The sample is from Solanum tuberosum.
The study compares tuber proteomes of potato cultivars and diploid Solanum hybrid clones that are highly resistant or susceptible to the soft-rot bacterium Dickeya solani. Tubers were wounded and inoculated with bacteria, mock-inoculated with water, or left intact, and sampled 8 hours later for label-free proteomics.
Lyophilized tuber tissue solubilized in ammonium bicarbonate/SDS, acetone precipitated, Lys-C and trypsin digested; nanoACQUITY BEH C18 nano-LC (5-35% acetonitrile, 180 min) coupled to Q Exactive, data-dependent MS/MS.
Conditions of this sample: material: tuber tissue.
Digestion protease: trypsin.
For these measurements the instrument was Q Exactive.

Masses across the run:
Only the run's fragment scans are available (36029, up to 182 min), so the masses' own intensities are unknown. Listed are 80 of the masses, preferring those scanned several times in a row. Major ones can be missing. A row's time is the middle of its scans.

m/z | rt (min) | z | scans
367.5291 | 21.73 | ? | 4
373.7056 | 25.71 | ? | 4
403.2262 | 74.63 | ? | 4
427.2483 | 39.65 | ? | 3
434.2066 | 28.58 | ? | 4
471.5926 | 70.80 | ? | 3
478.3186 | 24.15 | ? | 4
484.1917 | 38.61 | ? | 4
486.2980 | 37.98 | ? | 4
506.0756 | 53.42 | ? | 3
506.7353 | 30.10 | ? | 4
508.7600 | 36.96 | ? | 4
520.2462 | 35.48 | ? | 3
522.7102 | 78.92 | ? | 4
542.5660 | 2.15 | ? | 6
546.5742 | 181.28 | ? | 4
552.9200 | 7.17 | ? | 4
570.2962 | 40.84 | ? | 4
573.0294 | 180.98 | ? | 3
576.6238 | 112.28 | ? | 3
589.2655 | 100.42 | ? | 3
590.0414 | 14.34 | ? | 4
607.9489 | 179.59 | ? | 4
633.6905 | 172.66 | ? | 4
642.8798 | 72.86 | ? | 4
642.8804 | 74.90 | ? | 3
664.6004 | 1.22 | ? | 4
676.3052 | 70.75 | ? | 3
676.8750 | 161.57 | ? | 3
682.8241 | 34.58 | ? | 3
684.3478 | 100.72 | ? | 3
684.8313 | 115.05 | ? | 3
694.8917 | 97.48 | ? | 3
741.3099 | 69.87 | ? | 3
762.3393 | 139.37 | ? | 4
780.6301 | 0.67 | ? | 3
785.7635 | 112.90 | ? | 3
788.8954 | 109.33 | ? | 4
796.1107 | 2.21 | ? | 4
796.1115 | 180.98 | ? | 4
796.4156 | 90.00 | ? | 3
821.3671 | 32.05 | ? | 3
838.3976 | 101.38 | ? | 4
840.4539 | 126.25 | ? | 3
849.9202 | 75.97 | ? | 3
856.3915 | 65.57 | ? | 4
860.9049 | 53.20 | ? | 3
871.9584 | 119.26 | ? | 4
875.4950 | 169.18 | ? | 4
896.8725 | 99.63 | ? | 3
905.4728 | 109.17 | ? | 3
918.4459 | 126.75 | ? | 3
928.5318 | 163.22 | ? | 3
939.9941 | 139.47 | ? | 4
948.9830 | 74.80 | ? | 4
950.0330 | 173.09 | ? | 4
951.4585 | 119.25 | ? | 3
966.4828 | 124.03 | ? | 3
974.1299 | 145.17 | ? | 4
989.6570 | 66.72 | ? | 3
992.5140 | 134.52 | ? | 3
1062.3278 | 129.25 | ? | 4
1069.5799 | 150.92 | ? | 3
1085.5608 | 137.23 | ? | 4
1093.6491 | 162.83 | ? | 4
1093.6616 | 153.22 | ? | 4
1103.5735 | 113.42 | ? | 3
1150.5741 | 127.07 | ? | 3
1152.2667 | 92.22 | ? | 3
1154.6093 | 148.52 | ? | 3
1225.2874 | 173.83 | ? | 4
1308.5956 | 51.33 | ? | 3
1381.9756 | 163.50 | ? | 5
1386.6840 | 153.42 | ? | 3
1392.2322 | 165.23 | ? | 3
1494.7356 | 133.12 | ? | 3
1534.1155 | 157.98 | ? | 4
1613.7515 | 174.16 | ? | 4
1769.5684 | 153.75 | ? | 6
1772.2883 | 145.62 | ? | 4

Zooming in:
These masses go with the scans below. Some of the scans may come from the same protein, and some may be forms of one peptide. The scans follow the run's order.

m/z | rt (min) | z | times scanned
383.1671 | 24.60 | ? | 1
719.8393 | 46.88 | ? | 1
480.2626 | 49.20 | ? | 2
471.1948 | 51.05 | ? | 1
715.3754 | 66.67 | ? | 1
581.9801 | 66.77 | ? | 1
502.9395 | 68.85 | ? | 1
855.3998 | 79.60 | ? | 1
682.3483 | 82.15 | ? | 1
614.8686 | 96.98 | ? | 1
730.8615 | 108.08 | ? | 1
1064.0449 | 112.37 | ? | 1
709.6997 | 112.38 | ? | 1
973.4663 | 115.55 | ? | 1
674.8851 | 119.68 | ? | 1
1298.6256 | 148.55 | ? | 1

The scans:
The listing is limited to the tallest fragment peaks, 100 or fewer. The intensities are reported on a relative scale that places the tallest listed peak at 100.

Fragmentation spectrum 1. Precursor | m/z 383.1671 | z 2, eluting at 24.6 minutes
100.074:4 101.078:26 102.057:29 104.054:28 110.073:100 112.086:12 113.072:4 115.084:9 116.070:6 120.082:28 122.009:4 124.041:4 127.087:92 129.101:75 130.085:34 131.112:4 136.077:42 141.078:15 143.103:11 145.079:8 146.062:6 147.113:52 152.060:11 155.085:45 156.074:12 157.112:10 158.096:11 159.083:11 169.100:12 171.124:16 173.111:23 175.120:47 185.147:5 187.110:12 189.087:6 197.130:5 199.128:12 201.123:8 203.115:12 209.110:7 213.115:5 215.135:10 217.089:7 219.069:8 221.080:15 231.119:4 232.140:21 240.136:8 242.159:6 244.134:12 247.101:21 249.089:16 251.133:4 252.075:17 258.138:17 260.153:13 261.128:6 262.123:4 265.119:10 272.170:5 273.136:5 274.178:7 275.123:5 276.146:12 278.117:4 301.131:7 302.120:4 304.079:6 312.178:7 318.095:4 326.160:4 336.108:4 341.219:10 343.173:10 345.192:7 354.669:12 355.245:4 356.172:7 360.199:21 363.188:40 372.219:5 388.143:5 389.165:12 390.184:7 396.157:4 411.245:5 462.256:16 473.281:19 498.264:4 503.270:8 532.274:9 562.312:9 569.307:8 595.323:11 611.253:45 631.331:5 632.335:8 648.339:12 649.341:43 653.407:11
Candidates: {"GPC(mmts)VSEK": "35%"}
Source protein: Defensin protein (M1B7U0), if the peptide is right
Assigned peaks:
147.113 → y1
363.188 → y3
462.256 → y4
611.253 → y5
304.079 → b3
129.101 → y1-H2O
130.085 → y1-NH3
127.087 → a2

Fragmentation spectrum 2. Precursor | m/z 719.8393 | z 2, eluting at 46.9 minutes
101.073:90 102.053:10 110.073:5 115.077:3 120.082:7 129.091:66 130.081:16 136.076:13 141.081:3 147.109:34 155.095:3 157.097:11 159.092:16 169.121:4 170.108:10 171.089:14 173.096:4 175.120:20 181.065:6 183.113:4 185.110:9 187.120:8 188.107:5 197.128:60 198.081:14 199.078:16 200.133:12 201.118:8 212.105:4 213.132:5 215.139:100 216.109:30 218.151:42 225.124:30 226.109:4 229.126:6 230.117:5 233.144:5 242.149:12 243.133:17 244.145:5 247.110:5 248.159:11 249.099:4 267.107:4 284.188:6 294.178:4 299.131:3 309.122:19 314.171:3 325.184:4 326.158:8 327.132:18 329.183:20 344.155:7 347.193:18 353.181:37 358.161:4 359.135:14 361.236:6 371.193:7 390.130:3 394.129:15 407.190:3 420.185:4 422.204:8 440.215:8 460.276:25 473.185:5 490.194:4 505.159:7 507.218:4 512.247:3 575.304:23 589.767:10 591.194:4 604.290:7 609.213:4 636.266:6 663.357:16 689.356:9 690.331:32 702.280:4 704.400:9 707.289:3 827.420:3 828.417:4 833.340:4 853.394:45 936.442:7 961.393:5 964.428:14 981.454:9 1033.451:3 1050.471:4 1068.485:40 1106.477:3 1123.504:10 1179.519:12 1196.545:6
Candidates: {"EIQSQYDDLEAK": "99%"}
Source protein: Nucleosome assembly protein (KY290_011436, A0ABQ7W2S5)
Assigned peaks:
218.151 → y2
347.193 → y3
460.276 → y4
575.304 → y5
690.331 → y6
853.394 → y7
981.454 → y8
1068.485 → y9
1196.545 → y10
243.133 → b2
371.193 → b3
329.183 → y3-H2O
964.428 → y8-NH3
1050.471 → y9-H2O
1179.519 → y10-NH3
589.767 → y10-H2O(2+)
225.124 → b2-H2O
353.181 → b3-H2O
440.215 → b4-H2O
961.393 → b8-H2O
215.139 → a2
314.171 → internal LEA
344.155 → internal QSQ
358.161 → internal DLE
473.185 → internal DDLE
507.218 → internal QSQY
136.076 → imm Y

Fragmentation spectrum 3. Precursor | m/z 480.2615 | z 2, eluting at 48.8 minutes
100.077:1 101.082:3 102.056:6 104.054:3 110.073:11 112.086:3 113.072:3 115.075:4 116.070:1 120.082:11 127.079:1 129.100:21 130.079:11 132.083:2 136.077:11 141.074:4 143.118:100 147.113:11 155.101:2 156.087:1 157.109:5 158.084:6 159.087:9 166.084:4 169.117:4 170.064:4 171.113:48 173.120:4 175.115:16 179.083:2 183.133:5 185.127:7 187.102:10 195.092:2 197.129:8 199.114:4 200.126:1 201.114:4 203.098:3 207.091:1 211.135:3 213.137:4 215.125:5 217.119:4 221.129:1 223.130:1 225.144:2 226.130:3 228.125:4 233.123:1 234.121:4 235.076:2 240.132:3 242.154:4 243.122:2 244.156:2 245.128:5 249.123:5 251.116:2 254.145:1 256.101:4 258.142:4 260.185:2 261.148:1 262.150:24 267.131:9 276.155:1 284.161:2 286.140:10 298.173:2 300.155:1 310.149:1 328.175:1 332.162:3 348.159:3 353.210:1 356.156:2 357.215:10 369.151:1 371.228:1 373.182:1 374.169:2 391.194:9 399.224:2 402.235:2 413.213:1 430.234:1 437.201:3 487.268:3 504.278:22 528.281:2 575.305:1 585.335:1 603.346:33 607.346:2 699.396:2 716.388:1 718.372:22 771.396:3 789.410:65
Candidates: {"AVADVLESR": "99%"}
Source protein: ACT domain-containing protein (KY290_009233, A0ABQ7WAS0)
Assigned peaks:
262.150 → y2
391.194 → y3
504.278 → y4
603.346 → y5
718.372 → y6
789.410 → y7
171.113 → b2
157.109 → y1-H2O
373.182 → y3-H2O
374.169 → y3-NH3
585.335 → y5-H2O
771.396 → y7-H2O
143.118 → a2
286.140 → internal VAD
399.224 → internal ADVL
102.056 → imm E
112.086 → imm R-NH3

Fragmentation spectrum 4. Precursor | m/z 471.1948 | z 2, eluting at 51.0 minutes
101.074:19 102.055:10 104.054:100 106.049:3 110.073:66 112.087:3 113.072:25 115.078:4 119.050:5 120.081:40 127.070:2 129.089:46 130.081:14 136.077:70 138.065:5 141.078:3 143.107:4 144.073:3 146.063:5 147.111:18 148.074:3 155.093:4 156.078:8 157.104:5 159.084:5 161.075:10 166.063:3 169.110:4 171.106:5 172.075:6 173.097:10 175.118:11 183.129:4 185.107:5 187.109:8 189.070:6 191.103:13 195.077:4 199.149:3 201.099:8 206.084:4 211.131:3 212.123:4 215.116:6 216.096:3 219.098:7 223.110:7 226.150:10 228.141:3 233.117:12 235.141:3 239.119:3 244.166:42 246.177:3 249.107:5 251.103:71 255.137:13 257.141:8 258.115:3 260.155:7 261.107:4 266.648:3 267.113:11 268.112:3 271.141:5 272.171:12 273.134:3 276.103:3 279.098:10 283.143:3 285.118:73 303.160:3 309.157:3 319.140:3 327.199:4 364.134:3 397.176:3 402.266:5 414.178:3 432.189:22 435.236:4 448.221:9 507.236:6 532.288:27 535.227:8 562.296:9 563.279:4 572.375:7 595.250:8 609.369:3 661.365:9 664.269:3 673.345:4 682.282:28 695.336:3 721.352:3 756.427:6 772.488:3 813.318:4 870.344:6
Candidates: no reliable match

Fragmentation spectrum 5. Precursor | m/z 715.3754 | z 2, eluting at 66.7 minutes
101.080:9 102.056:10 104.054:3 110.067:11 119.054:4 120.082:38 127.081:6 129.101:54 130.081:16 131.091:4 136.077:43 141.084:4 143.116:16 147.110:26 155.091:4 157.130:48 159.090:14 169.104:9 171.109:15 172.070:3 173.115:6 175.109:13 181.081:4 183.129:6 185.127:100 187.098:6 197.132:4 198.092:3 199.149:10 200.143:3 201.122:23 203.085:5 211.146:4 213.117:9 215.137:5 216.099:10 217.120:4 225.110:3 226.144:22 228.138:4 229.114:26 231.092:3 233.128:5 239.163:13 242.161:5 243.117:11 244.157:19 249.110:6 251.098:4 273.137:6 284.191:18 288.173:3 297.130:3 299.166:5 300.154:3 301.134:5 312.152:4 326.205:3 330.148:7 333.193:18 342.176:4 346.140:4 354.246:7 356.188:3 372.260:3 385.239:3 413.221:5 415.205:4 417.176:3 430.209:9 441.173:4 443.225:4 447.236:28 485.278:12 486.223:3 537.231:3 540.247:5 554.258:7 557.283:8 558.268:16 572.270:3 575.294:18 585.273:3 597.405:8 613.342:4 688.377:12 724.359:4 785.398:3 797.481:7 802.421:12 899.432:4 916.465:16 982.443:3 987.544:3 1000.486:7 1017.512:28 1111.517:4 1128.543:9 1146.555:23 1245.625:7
Candidates: {"LAVETNNLQNWK": "99%"}
Source protein: Acid phosphatase 1-like (KY290_028666, A0ABQ7UIW7)
Assigned peaks:
333.193 → y2
447.236 → y3
575.294 → y4
688.377 → y5
802.421 → y6
916.465 → y7
1017.512 → y8
1146.555 → y9
1245.625 → y10
185.127 → b2
129.101 → y1-H2O
430.209 → y3-NH3
557.283 → y4-H2O
558.268 → y4-NH3
785.398 → y6-NH3
899.432 → y7-NH3
1000.486 → y8-NH3
1128.543 → y9-H2O
724.359 → b7-H2O
300.154 → internal AVE
342.176 → internal NNL
443.225 → internal TNNL
102.056 → imm E
159.090 → imm W

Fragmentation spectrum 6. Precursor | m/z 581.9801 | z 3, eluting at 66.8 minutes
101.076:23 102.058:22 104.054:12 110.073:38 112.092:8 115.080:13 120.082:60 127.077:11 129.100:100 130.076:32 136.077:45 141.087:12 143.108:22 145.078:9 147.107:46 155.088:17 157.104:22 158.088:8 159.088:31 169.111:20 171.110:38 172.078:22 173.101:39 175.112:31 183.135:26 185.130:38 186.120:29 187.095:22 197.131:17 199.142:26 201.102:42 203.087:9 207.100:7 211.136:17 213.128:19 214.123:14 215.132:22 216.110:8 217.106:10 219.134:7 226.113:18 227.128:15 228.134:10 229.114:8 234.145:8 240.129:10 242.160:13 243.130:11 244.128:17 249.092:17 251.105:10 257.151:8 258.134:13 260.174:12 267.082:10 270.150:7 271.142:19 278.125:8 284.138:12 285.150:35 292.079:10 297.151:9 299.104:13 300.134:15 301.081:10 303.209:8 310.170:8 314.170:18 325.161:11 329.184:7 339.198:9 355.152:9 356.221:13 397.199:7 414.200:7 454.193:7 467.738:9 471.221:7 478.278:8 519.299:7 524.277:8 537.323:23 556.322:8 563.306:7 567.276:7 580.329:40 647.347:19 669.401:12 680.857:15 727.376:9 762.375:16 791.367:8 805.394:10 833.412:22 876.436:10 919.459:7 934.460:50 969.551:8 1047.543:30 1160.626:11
Candidates: {"IGNVAEIITADQSERK": "99%"}
Source protein: ACT domain-containing protein (KY290_009233, A0ABQ7WAS0)
Assigned peaks:
647.347 → y5
762.375 → y6
833.412 → y7
934.460 → y8
467.738 → y8(2+)
1047.543 → y9
524.277 → y9(2+)
1160.626 → y10
680.857 → y12(2+)
567.276 → b6-NH3

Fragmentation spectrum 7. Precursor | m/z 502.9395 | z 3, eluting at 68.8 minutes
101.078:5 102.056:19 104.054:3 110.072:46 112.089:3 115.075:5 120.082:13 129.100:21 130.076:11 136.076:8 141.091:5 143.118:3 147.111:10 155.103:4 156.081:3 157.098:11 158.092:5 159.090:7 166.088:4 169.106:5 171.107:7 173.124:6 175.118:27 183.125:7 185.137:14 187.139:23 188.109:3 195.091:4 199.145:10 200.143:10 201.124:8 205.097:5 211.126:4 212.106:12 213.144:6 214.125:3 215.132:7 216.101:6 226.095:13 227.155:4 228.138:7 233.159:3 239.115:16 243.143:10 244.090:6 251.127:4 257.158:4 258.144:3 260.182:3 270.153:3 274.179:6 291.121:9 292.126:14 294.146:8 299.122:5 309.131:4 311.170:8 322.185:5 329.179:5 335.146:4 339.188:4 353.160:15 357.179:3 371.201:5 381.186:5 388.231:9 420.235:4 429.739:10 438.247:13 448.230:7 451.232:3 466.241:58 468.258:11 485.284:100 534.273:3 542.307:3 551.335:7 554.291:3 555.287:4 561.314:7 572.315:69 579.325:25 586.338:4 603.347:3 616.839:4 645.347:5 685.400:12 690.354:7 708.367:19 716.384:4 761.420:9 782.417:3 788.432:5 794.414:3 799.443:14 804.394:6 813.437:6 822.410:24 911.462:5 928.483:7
Candidates: {"HTNLLENLSPNVR": "99%"}
Source protein: Nucleosome assembly protein (KY290_011436, A0ABQ7W2S5)
Assigned peaks:
175.118 → y1
388.231 → y3
485.284 → y4
243.143 → y4(2+)
572.315 → y5
685.400 → y6
799.443 → y7
928.483 → y8
239.115 → b2
353.160 → b3
466.241 → b4
579.325 → b5
708.367 → b6
822.410 → b7
158.092 → y1-NH3
257.158 → y2-NH3
371.201 → y3-NH3
555.287 → y5-NH3
782.417 → y7-NH3
911.462 → y8-NH3
335.146 → b3-H2O
448.230 → b4-H2O
561.314 → b5-H2O
690.354 → b6-H2O
804.394 → b7-H2O
438.247 → a4
794.414 → a7
201.124 → internal LS
311.170 → internal PNV
329.179 → internal TNL
357.179 → internal LEN
102.056 → imm E
110.072 → imm H

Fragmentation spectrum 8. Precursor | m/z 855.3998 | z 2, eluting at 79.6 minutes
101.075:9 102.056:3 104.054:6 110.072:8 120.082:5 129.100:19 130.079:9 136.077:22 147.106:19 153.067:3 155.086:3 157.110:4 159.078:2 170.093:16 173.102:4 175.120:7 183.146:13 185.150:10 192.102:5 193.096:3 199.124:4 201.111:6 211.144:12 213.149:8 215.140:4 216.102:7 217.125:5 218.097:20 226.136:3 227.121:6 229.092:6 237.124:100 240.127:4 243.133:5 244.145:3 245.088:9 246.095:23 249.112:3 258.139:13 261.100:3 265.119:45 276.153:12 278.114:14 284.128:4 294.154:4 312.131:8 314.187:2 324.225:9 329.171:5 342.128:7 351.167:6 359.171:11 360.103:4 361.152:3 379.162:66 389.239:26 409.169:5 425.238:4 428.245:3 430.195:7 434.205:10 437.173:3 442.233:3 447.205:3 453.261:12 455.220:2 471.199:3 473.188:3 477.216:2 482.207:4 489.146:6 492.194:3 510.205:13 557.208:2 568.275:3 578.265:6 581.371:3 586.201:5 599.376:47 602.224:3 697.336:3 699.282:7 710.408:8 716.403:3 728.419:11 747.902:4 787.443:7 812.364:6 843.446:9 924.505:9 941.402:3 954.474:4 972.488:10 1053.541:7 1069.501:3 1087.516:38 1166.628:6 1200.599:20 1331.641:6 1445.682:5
Candidates: {"TYNMIDEDEPILEK": "99%"}
Source protein: Nucleosome assembly protein (KY290_011436, A0ABQ7W2S5)
Assigned peaks:
276.153 → y2
389.239 → y3
599.376 → y5
728.419 → y6
843.446 → y7
972.488 → y8
1087.516 → y9
1200.599 → y10
1331.641 → y11
1445.682 → y12
265.119 → b2
379.162 → b3
510.205 → b4
581.371 → y5-H2O
710.408 → y6-H2O
954.474 → y8-H2O
1069.501 → y9-H2O
361.152 → b3-H2O
492.194 → b4-H2O
237.124 → a2
351.167 → a3
482.207 → a4
211.144 → internal PI
215.140 → internal LE-CO
243.133 → internal LE
278.114 → internal YN
342.128 → internal DEP
360.103 → internal DED
473.188 → internal IDED
489.146 → internal DEDE
102.056 → imm E
104.054 → imm M
136.077 → imm Y

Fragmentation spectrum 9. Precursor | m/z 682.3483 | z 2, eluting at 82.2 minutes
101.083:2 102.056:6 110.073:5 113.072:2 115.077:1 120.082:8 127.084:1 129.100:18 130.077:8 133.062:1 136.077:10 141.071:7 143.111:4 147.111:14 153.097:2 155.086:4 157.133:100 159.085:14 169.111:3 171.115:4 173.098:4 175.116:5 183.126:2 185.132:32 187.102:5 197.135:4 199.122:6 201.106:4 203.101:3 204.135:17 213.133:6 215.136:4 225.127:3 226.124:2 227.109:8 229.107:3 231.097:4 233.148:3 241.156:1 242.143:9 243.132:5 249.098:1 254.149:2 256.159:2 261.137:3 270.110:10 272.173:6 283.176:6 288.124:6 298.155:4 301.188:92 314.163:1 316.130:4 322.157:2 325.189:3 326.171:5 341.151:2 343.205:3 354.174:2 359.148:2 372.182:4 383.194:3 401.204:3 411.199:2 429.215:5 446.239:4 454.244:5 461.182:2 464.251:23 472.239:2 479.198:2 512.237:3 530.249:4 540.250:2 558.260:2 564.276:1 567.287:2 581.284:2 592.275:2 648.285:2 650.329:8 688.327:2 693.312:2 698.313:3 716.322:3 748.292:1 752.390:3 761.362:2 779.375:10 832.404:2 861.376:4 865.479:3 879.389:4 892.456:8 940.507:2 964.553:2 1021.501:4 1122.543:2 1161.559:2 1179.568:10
Candidates: {"AIGTEIEWYPGK": "99%"}
Source protein: Nucleosome assembly protein (KY290_011436, A0ABQ7W2S5)
Assigned peaks:
147.111 → y1
204.135 → y2
301.188 → y3
464.251 → y4
650.329 → y5
779.375 → y6
892.456 → y7
1021.501 → y8
1122.543 → y9
1179.568 → y10
185.132 → b2
472.239 → b5
283.176 → y3-H2O
446.239 → y4-H2O
761.362 → y6-H2O
1161.559 → y10-H2O
581.284 → y10-H2O(2+)
325.189 → b4-H2O
157.133 → a2
203.101 → internal TE-CO
231.097 → internal TE
243.132 → internal EI
316.130 → internal EW
401.204 → internal IGTE
429.215 → internal IEW
558.260 → internal EIEW
592.275 → internal IEWY
102.056 → imm E
136.077 → imm Y

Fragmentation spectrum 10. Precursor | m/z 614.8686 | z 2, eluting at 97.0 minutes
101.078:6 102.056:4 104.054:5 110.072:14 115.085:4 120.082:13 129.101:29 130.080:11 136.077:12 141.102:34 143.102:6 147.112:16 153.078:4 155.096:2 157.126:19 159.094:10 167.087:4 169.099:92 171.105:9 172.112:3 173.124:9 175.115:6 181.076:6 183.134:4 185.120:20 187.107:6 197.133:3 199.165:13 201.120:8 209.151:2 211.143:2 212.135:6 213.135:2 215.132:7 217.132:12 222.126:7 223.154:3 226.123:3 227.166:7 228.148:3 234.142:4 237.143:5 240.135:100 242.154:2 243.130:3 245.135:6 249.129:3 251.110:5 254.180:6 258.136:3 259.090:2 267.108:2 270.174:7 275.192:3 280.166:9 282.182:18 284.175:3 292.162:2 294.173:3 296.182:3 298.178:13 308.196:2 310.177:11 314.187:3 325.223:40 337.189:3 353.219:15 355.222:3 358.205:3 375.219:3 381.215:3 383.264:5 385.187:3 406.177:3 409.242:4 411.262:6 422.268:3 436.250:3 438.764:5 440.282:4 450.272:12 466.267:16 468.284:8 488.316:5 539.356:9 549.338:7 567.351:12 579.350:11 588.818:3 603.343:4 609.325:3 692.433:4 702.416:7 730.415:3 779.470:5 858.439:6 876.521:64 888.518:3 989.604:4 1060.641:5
Candidates: {"APAIPSILGVYK": "99%"}
Source protein: Acid phosphatase 1-like (KY290_028666, A0ABQ7UIW7)
Assigned peaks:
147.112 → y1
310.177 → y2
409.242 → y3
466.267 → y4
579.350 → y5
692.433 → y6
779.470 → y7
876.521 → y8
438.764 → y8(2+)
989.604 → y9
1060.641 → y10
169.099 → b2
240.135 → b3
353.219 → b4
450.272 → b5
222.126 → b3-H2O
141.102 → a2
325.223 → a4
211.143 → internal IP
280.166 → internal IPS-H2O
282.182 → internal PAI
298.178 → internal IPS
383.264 → internal ILGV
411.262 → internal IPSI
468.284 → internal PSILG
567.351 → internal PSILGV
136.077 → imm Y

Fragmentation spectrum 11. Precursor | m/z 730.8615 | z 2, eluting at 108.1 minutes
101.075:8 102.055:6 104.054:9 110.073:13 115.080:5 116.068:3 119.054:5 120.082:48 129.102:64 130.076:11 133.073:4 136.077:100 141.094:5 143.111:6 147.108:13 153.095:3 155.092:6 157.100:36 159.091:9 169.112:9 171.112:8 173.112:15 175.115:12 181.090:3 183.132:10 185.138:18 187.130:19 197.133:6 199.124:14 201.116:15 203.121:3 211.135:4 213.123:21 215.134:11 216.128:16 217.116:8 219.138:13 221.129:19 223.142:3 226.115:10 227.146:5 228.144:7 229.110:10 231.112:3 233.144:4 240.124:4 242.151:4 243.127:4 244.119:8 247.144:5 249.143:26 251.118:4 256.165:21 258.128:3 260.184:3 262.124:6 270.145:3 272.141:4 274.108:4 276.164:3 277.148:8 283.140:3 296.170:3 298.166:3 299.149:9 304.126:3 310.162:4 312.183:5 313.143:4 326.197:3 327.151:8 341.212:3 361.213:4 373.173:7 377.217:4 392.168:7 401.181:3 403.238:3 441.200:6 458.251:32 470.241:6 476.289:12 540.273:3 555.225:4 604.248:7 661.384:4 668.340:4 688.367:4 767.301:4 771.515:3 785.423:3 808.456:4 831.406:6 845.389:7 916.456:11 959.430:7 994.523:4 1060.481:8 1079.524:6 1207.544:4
Candidates: {"TFKVPDPMYYIS": "98%"}
Source protein: Acid phosphatase 1-like (KY290_028666, A0ABQ7UIW7)
Assigned peaks:
219.138 → y2
377.217 → b3
476.289 → b4
688.367 → b6
785.423 → b7
916.456 → b8
1079.524 → b9
540.273 → b9(2+)
231.112 → b2-H2O
221.129 → a2
392.168 → internal PMY
555.225 → internal PMYY
604.248 → internal PDPMY
104.054 → imm M
120.082 → imm F
136.077 → imm Y

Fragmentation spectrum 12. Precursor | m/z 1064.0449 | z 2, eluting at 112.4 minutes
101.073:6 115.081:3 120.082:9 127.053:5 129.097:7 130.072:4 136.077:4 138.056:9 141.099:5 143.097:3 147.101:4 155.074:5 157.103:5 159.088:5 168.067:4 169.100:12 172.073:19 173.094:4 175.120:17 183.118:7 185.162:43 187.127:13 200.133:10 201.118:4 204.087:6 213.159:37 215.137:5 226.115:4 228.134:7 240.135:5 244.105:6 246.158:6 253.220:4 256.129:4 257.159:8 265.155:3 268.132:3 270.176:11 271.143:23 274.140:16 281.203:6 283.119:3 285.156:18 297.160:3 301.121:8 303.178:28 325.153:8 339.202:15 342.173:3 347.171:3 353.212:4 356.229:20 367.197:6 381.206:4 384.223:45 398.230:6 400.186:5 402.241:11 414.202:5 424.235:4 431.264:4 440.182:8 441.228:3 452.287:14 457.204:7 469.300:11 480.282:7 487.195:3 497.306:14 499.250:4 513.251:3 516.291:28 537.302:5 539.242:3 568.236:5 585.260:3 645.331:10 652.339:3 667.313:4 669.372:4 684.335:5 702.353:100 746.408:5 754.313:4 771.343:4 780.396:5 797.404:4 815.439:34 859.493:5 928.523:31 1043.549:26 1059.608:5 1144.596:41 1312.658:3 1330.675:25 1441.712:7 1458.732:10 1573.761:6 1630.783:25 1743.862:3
Candidates: {"IVGNIGDQWTDLIGENVGAR": "99%"}
Source protein: Acid phosphatase 1-like (KY290_028666, A0ABQ7UIW7)
Assigned peaks:
175.120 → y1
246.158 → y2
303.178 → y3
402.241 → y4
516.291 → y5
645.331 → y6
702.353 → y7
815.439 → y8
928.523 → y9
1043.549 → y10
1144.596 → y11
1330.675 → y12
1458.732 → y13
1573.761 → y14
1630.783 → y15
1743.862 → y16
213.159 → b2
270.176 → b3
384.223 → b4
497.306 → b5
797.404 → b8
1312.658 → b12
684.335 → y7-H2O
1441.712 → y13-NH3
367.197 → b4-NH3
480.282 → b5-NH3
537.302 → b6-NH3
652.339 → b7-NH3
780.396 → b8-NH3
185.162 → a2
356.229 → a4
172.073 → internal GN
228.134 → internal NI
285.156 → internal GNI
400.186 → internal NIGD
487.195 → internal GDQW

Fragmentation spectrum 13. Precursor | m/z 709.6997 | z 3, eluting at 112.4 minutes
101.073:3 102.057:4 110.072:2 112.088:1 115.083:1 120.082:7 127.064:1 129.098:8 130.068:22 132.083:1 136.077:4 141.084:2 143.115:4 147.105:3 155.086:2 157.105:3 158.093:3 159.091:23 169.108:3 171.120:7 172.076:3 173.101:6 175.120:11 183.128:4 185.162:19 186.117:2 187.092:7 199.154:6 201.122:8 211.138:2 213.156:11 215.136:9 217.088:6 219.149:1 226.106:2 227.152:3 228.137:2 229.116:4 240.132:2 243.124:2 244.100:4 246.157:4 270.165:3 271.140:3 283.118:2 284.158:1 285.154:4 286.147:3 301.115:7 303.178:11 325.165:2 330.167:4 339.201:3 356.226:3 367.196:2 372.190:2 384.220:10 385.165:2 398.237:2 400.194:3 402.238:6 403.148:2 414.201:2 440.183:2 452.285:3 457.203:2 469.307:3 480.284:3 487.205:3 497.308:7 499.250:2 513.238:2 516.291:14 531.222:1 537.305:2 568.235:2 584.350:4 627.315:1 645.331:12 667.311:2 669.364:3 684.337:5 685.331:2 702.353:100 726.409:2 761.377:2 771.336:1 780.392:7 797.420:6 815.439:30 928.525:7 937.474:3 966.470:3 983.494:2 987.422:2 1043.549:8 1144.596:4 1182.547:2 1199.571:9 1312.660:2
Same neutral mass as scan 12, at another charge and at about the same time. Shared peaks include scan 12's y3, y5, y6, y7, y8, y9, y10 and y11.
Candidates: {"IVGNIGDQWTDLIGENVGAR": "99%"}
Source protein: Acid phosphatase 1-like (KY290_028666, A0ABQ7UIW7)
Assigned peaks:
175.120 → y1
246.157 → y2
303.178 → y3
516.291 → y5
645.331 → y6
702.353 → y7
815.439 → y8
928.525 → y9
1043.549 → y10
1144.596 → y11
384.220 → b4
497.308 → b5
669.364 → b7
797.420 → b8
983.494 → b9
1199.571 → b11
1312.660 → b12
158.093 → y1-NH3
286.147 → y3-NH3
627.315 → y6-H2O
684.337 → y7-H2O
685.331 → y7-NH3
367.196 → b4-NH3
480.284 → b5-NH3
537.305 → b6-NH3
780.392 → b8-NH3
966.470 → b9-NH3
1182.547 → b11-NH3
185.162 → a2
271.140 → internal VGN
285.154 → internal GNI
301.115 → internal GDQ
330.167 → internal TDL
414.201 → internal IGDQ
531.222 → internal DQWT
102.057 → imm E
112.088 → imm R-NH3
159.091 → imm W

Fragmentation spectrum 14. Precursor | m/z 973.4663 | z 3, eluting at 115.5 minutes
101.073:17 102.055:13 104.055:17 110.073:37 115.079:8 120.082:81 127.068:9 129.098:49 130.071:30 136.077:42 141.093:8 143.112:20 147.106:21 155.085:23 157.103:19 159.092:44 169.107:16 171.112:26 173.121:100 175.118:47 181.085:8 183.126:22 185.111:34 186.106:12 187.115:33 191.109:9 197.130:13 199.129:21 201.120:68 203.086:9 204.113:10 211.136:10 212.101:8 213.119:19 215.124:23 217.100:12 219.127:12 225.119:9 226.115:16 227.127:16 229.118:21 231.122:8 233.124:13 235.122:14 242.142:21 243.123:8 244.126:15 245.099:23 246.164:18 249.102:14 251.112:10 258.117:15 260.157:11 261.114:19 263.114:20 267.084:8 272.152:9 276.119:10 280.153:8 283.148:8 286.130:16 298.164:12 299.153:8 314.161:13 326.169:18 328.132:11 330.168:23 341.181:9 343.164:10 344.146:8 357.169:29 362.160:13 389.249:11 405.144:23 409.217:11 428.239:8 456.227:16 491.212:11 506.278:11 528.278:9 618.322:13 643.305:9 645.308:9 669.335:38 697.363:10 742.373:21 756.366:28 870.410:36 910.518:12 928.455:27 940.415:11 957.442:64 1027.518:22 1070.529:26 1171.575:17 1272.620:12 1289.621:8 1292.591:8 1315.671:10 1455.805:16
Candidates: {"LGGDGKDVWVFDIDETTLSNSPYYAR": "99%"}
Source protein: Acid phosphatase 1-like (KY290_028666, A0ABQ7UIW7)
Assigned peaks:
175.118 → y1
409.217 → y3
669.335 → y5
756.366 → y6
870.410 → y7
957.442 → y8
1070.529 → y9
1171.575 → y10
1272.620 → y11
171.112 → b2
343.164 → b4
528.278 → b6
643.305 → b7
742.373 → b8
928.455 → b9
1027.518 → b10
1289.621 → b12
645.308 → b12(2+)
940.415 → y8-NH3
344.146 → internal DID
491.212 → internal FDID
102.055 → imm E
120.082 → imm F
136.077 → imm Y
159.092 → imm W

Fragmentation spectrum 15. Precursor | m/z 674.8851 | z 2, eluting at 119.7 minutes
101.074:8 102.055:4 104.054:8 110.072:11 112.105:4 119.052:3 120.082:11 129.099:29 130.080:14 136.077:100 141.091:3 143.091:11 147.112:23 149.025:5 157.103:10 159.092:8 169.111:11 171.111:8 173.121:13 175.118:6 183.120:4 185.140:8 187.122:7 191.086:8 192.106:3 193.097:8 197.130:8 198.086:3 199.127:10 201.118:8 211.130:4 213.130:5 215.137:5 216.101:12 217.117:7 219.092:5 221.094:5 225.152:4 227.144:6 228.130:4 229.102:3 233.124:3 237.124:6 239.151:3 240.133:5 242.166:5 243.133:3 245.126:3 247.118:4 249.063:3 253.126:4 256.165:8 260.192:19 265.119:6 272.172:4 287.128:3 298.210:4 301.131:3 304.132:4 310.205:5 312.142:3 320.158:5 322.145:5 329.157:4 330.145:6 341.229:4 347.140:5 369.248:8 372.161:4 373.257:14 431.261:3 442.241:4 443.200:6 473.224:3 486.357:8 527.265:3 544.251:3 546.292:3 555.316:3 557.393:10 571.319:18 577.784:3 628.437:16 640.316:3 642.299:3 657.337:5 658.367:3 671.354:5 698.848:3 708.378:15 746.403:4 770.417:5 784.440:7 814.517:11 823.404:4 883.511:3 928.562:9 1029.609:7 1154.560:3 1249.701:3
Candidates: {"VGYTNWAALILK": "99%"}
Source protein: Acid phosphatase 1-like (KY290_028666, A0ABQ7UIW7)
Assigned peaks:
147.112 → y1
486.357 → y4
557.393 → y5
628.437 → y6
814.517 → y7
928.562 → y8
1029.609 → y9
1249.701 → y11
320.158 → b3
256.165 → internal AAL
298.210 → internal ALI
329.157 → internal WAA
369.248 → internal AALI
442.241 → internal WAAL
443.200 → internal NWAA
136.077 → imm Y
159.092 → imm W

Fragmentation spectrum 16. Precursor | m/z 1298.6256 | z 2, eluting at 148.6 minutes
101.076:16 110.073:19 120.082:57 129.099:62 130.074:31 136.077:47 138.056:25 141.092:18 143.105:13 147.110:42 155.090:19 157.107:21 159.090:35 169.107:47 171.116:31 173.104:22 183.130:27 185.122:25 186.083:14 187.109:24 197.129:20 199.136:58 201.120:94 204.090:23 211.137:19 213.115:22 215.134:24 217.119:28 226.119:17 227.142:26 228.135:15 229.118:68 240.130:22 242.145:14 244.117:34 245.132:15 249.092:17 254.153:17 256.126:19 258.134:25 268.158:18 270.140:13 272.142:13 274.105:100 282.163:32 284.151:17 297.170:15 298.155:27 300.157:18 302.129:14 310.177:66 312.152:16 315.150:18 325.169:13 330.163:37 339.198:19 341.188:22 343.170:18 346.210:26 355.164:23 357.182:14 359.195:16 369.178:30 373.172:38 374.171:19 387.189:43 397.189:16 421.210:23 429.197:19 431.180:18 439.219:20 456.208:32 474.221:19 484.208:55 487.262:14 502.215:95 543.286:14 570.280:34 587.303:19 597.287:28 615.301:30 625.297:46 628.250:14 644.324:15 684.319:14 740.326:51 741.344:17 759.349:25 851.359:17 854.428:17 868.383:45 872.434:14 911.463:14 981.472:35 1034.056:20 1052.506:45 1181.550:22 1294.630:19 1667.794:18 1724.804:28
Candidates: {"DLTGDISGLGPFELEALQDWEYK": "99%"}
Source protein: Steroid binding protein (LOC102604867, M1B4X6)
Assigned peaks:
147.110 → y1
310.177 → y2
439.219 → y3
625.297 → y4
740.326 → y5
868.383 → y6
981.472 → y7
1052.506 → y8
1181.550 → y9
1294.630 → y10
1667.794 → y13
1724.804 → y14
229.118 → b2
330.163 → b3
387.189 → b4
502.215 → b5
615.301 → b6
759.349 → b8
872.434 → b9
421.210 → y3-H2O
851.359 → y6-NH3
312.152 → b3-H2O
369.178 → b4-H2O
484.208 → b5-H2O
597.287 → b6-H2O
684.319 → b7-H2O
741.344 → b8-H2O
854.428 → b9-H2O
201.120 → a2
359.195 → a4
474.221 → a5
587.303 → a6
228.135 → internal GLG
274.105 → internal TGD
373.172 → internal GDIS
374.171 → internal PFE
120.082 → imm F
136.077 → imm Y
159.090 → imm W

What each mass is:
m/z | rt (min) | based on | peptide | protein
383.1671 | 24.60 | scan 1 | GPC(mmts)VSEK (only a guess) | Defensin protein (M1B7U0), if the peptide is right
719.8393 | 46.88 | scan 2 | EIQSQYDDLEAK | Nucleosome assembly protein (A0ABQ7W2S5)
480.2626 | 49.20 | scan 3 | AVADVLESR | ACT domain-containing protein (A0ABQ7WAS0)
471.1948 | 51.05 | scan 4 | unassigned | -
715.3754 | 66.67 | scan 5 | LAVETNNLQNWK | Acid phosphatase 1-like (A0ABQ7UIW7)
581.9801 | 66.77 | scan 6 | IGNVAEIITADQSERK | ACT domain-containing protein (A0ABQ7WAS0)
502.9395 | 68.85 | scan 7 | HTNLLENLSPNVR | Nucleosome assembly protein (A0ABQ7W2S5)
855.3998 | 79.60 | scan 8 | TYNMIDEDEPILEK | Nucleosome assembly protein (A0ABQ7W2S5)
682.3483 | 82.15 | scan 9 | AIGTEIEWYPGK | Nucleosome assembly protein (A0ABQ7W2S5)
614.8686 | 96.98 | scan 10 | APAIPSILGVYK | Acid phosphatase 1-like (A0ABQ7UIW7)
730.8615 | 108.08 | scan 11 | TFKVPDPMYYIS | Acid phosphatase 1-like (A0ABQ7UIW7)
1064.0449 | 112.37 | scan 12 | IVGNIGDQWTDLIGENVGAR | Acid phosphatase 1-like (A0ABQ7UIW7)
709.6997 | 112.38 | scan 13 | IVGNIGDQWTDLIGENVGAR | Acid phosphatase 1-like (A0ABQ7UIW7)
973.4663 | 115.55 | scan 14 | LGGDGKDVWVFDIDETTLSNSPYYAR | Acid phosphatase 1-like (A0ABQ7UIW7)
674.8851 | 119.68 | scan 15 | VGYTNWAALILK | Acid phosphatase 1-like (A0ABQ7UIW7)
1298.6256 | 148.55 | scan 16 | DLTGDISGLGPFELEALQDWEYK | Steroid binding protein (M1B4X6)

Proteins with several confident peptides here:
- Scans 2, 7, 8 and 9: 4 peptides of Nucleosome assembly protein (KY290_011436, A0ABQ7W2S5). These scans cover residues 215-227, 235-246 and 365-390 of its 542 residues.
- Scans 3 and 6: 2 peptides of ACT domain-containing protein (KY290_009233, A0ABQ7WAS0). These scans cover residues 105-120 and 463-471 of its 918 residues.
- Scans 5, 10, 11, 12, 13, 14 and 15: 6 peptides of Acid phosphatase 1-like (KY290_028666, A0ABQ7UIW7). These scans cover residues 56-67, 106-131, 155-166, 196-207 and 233-264 of its 264 residues.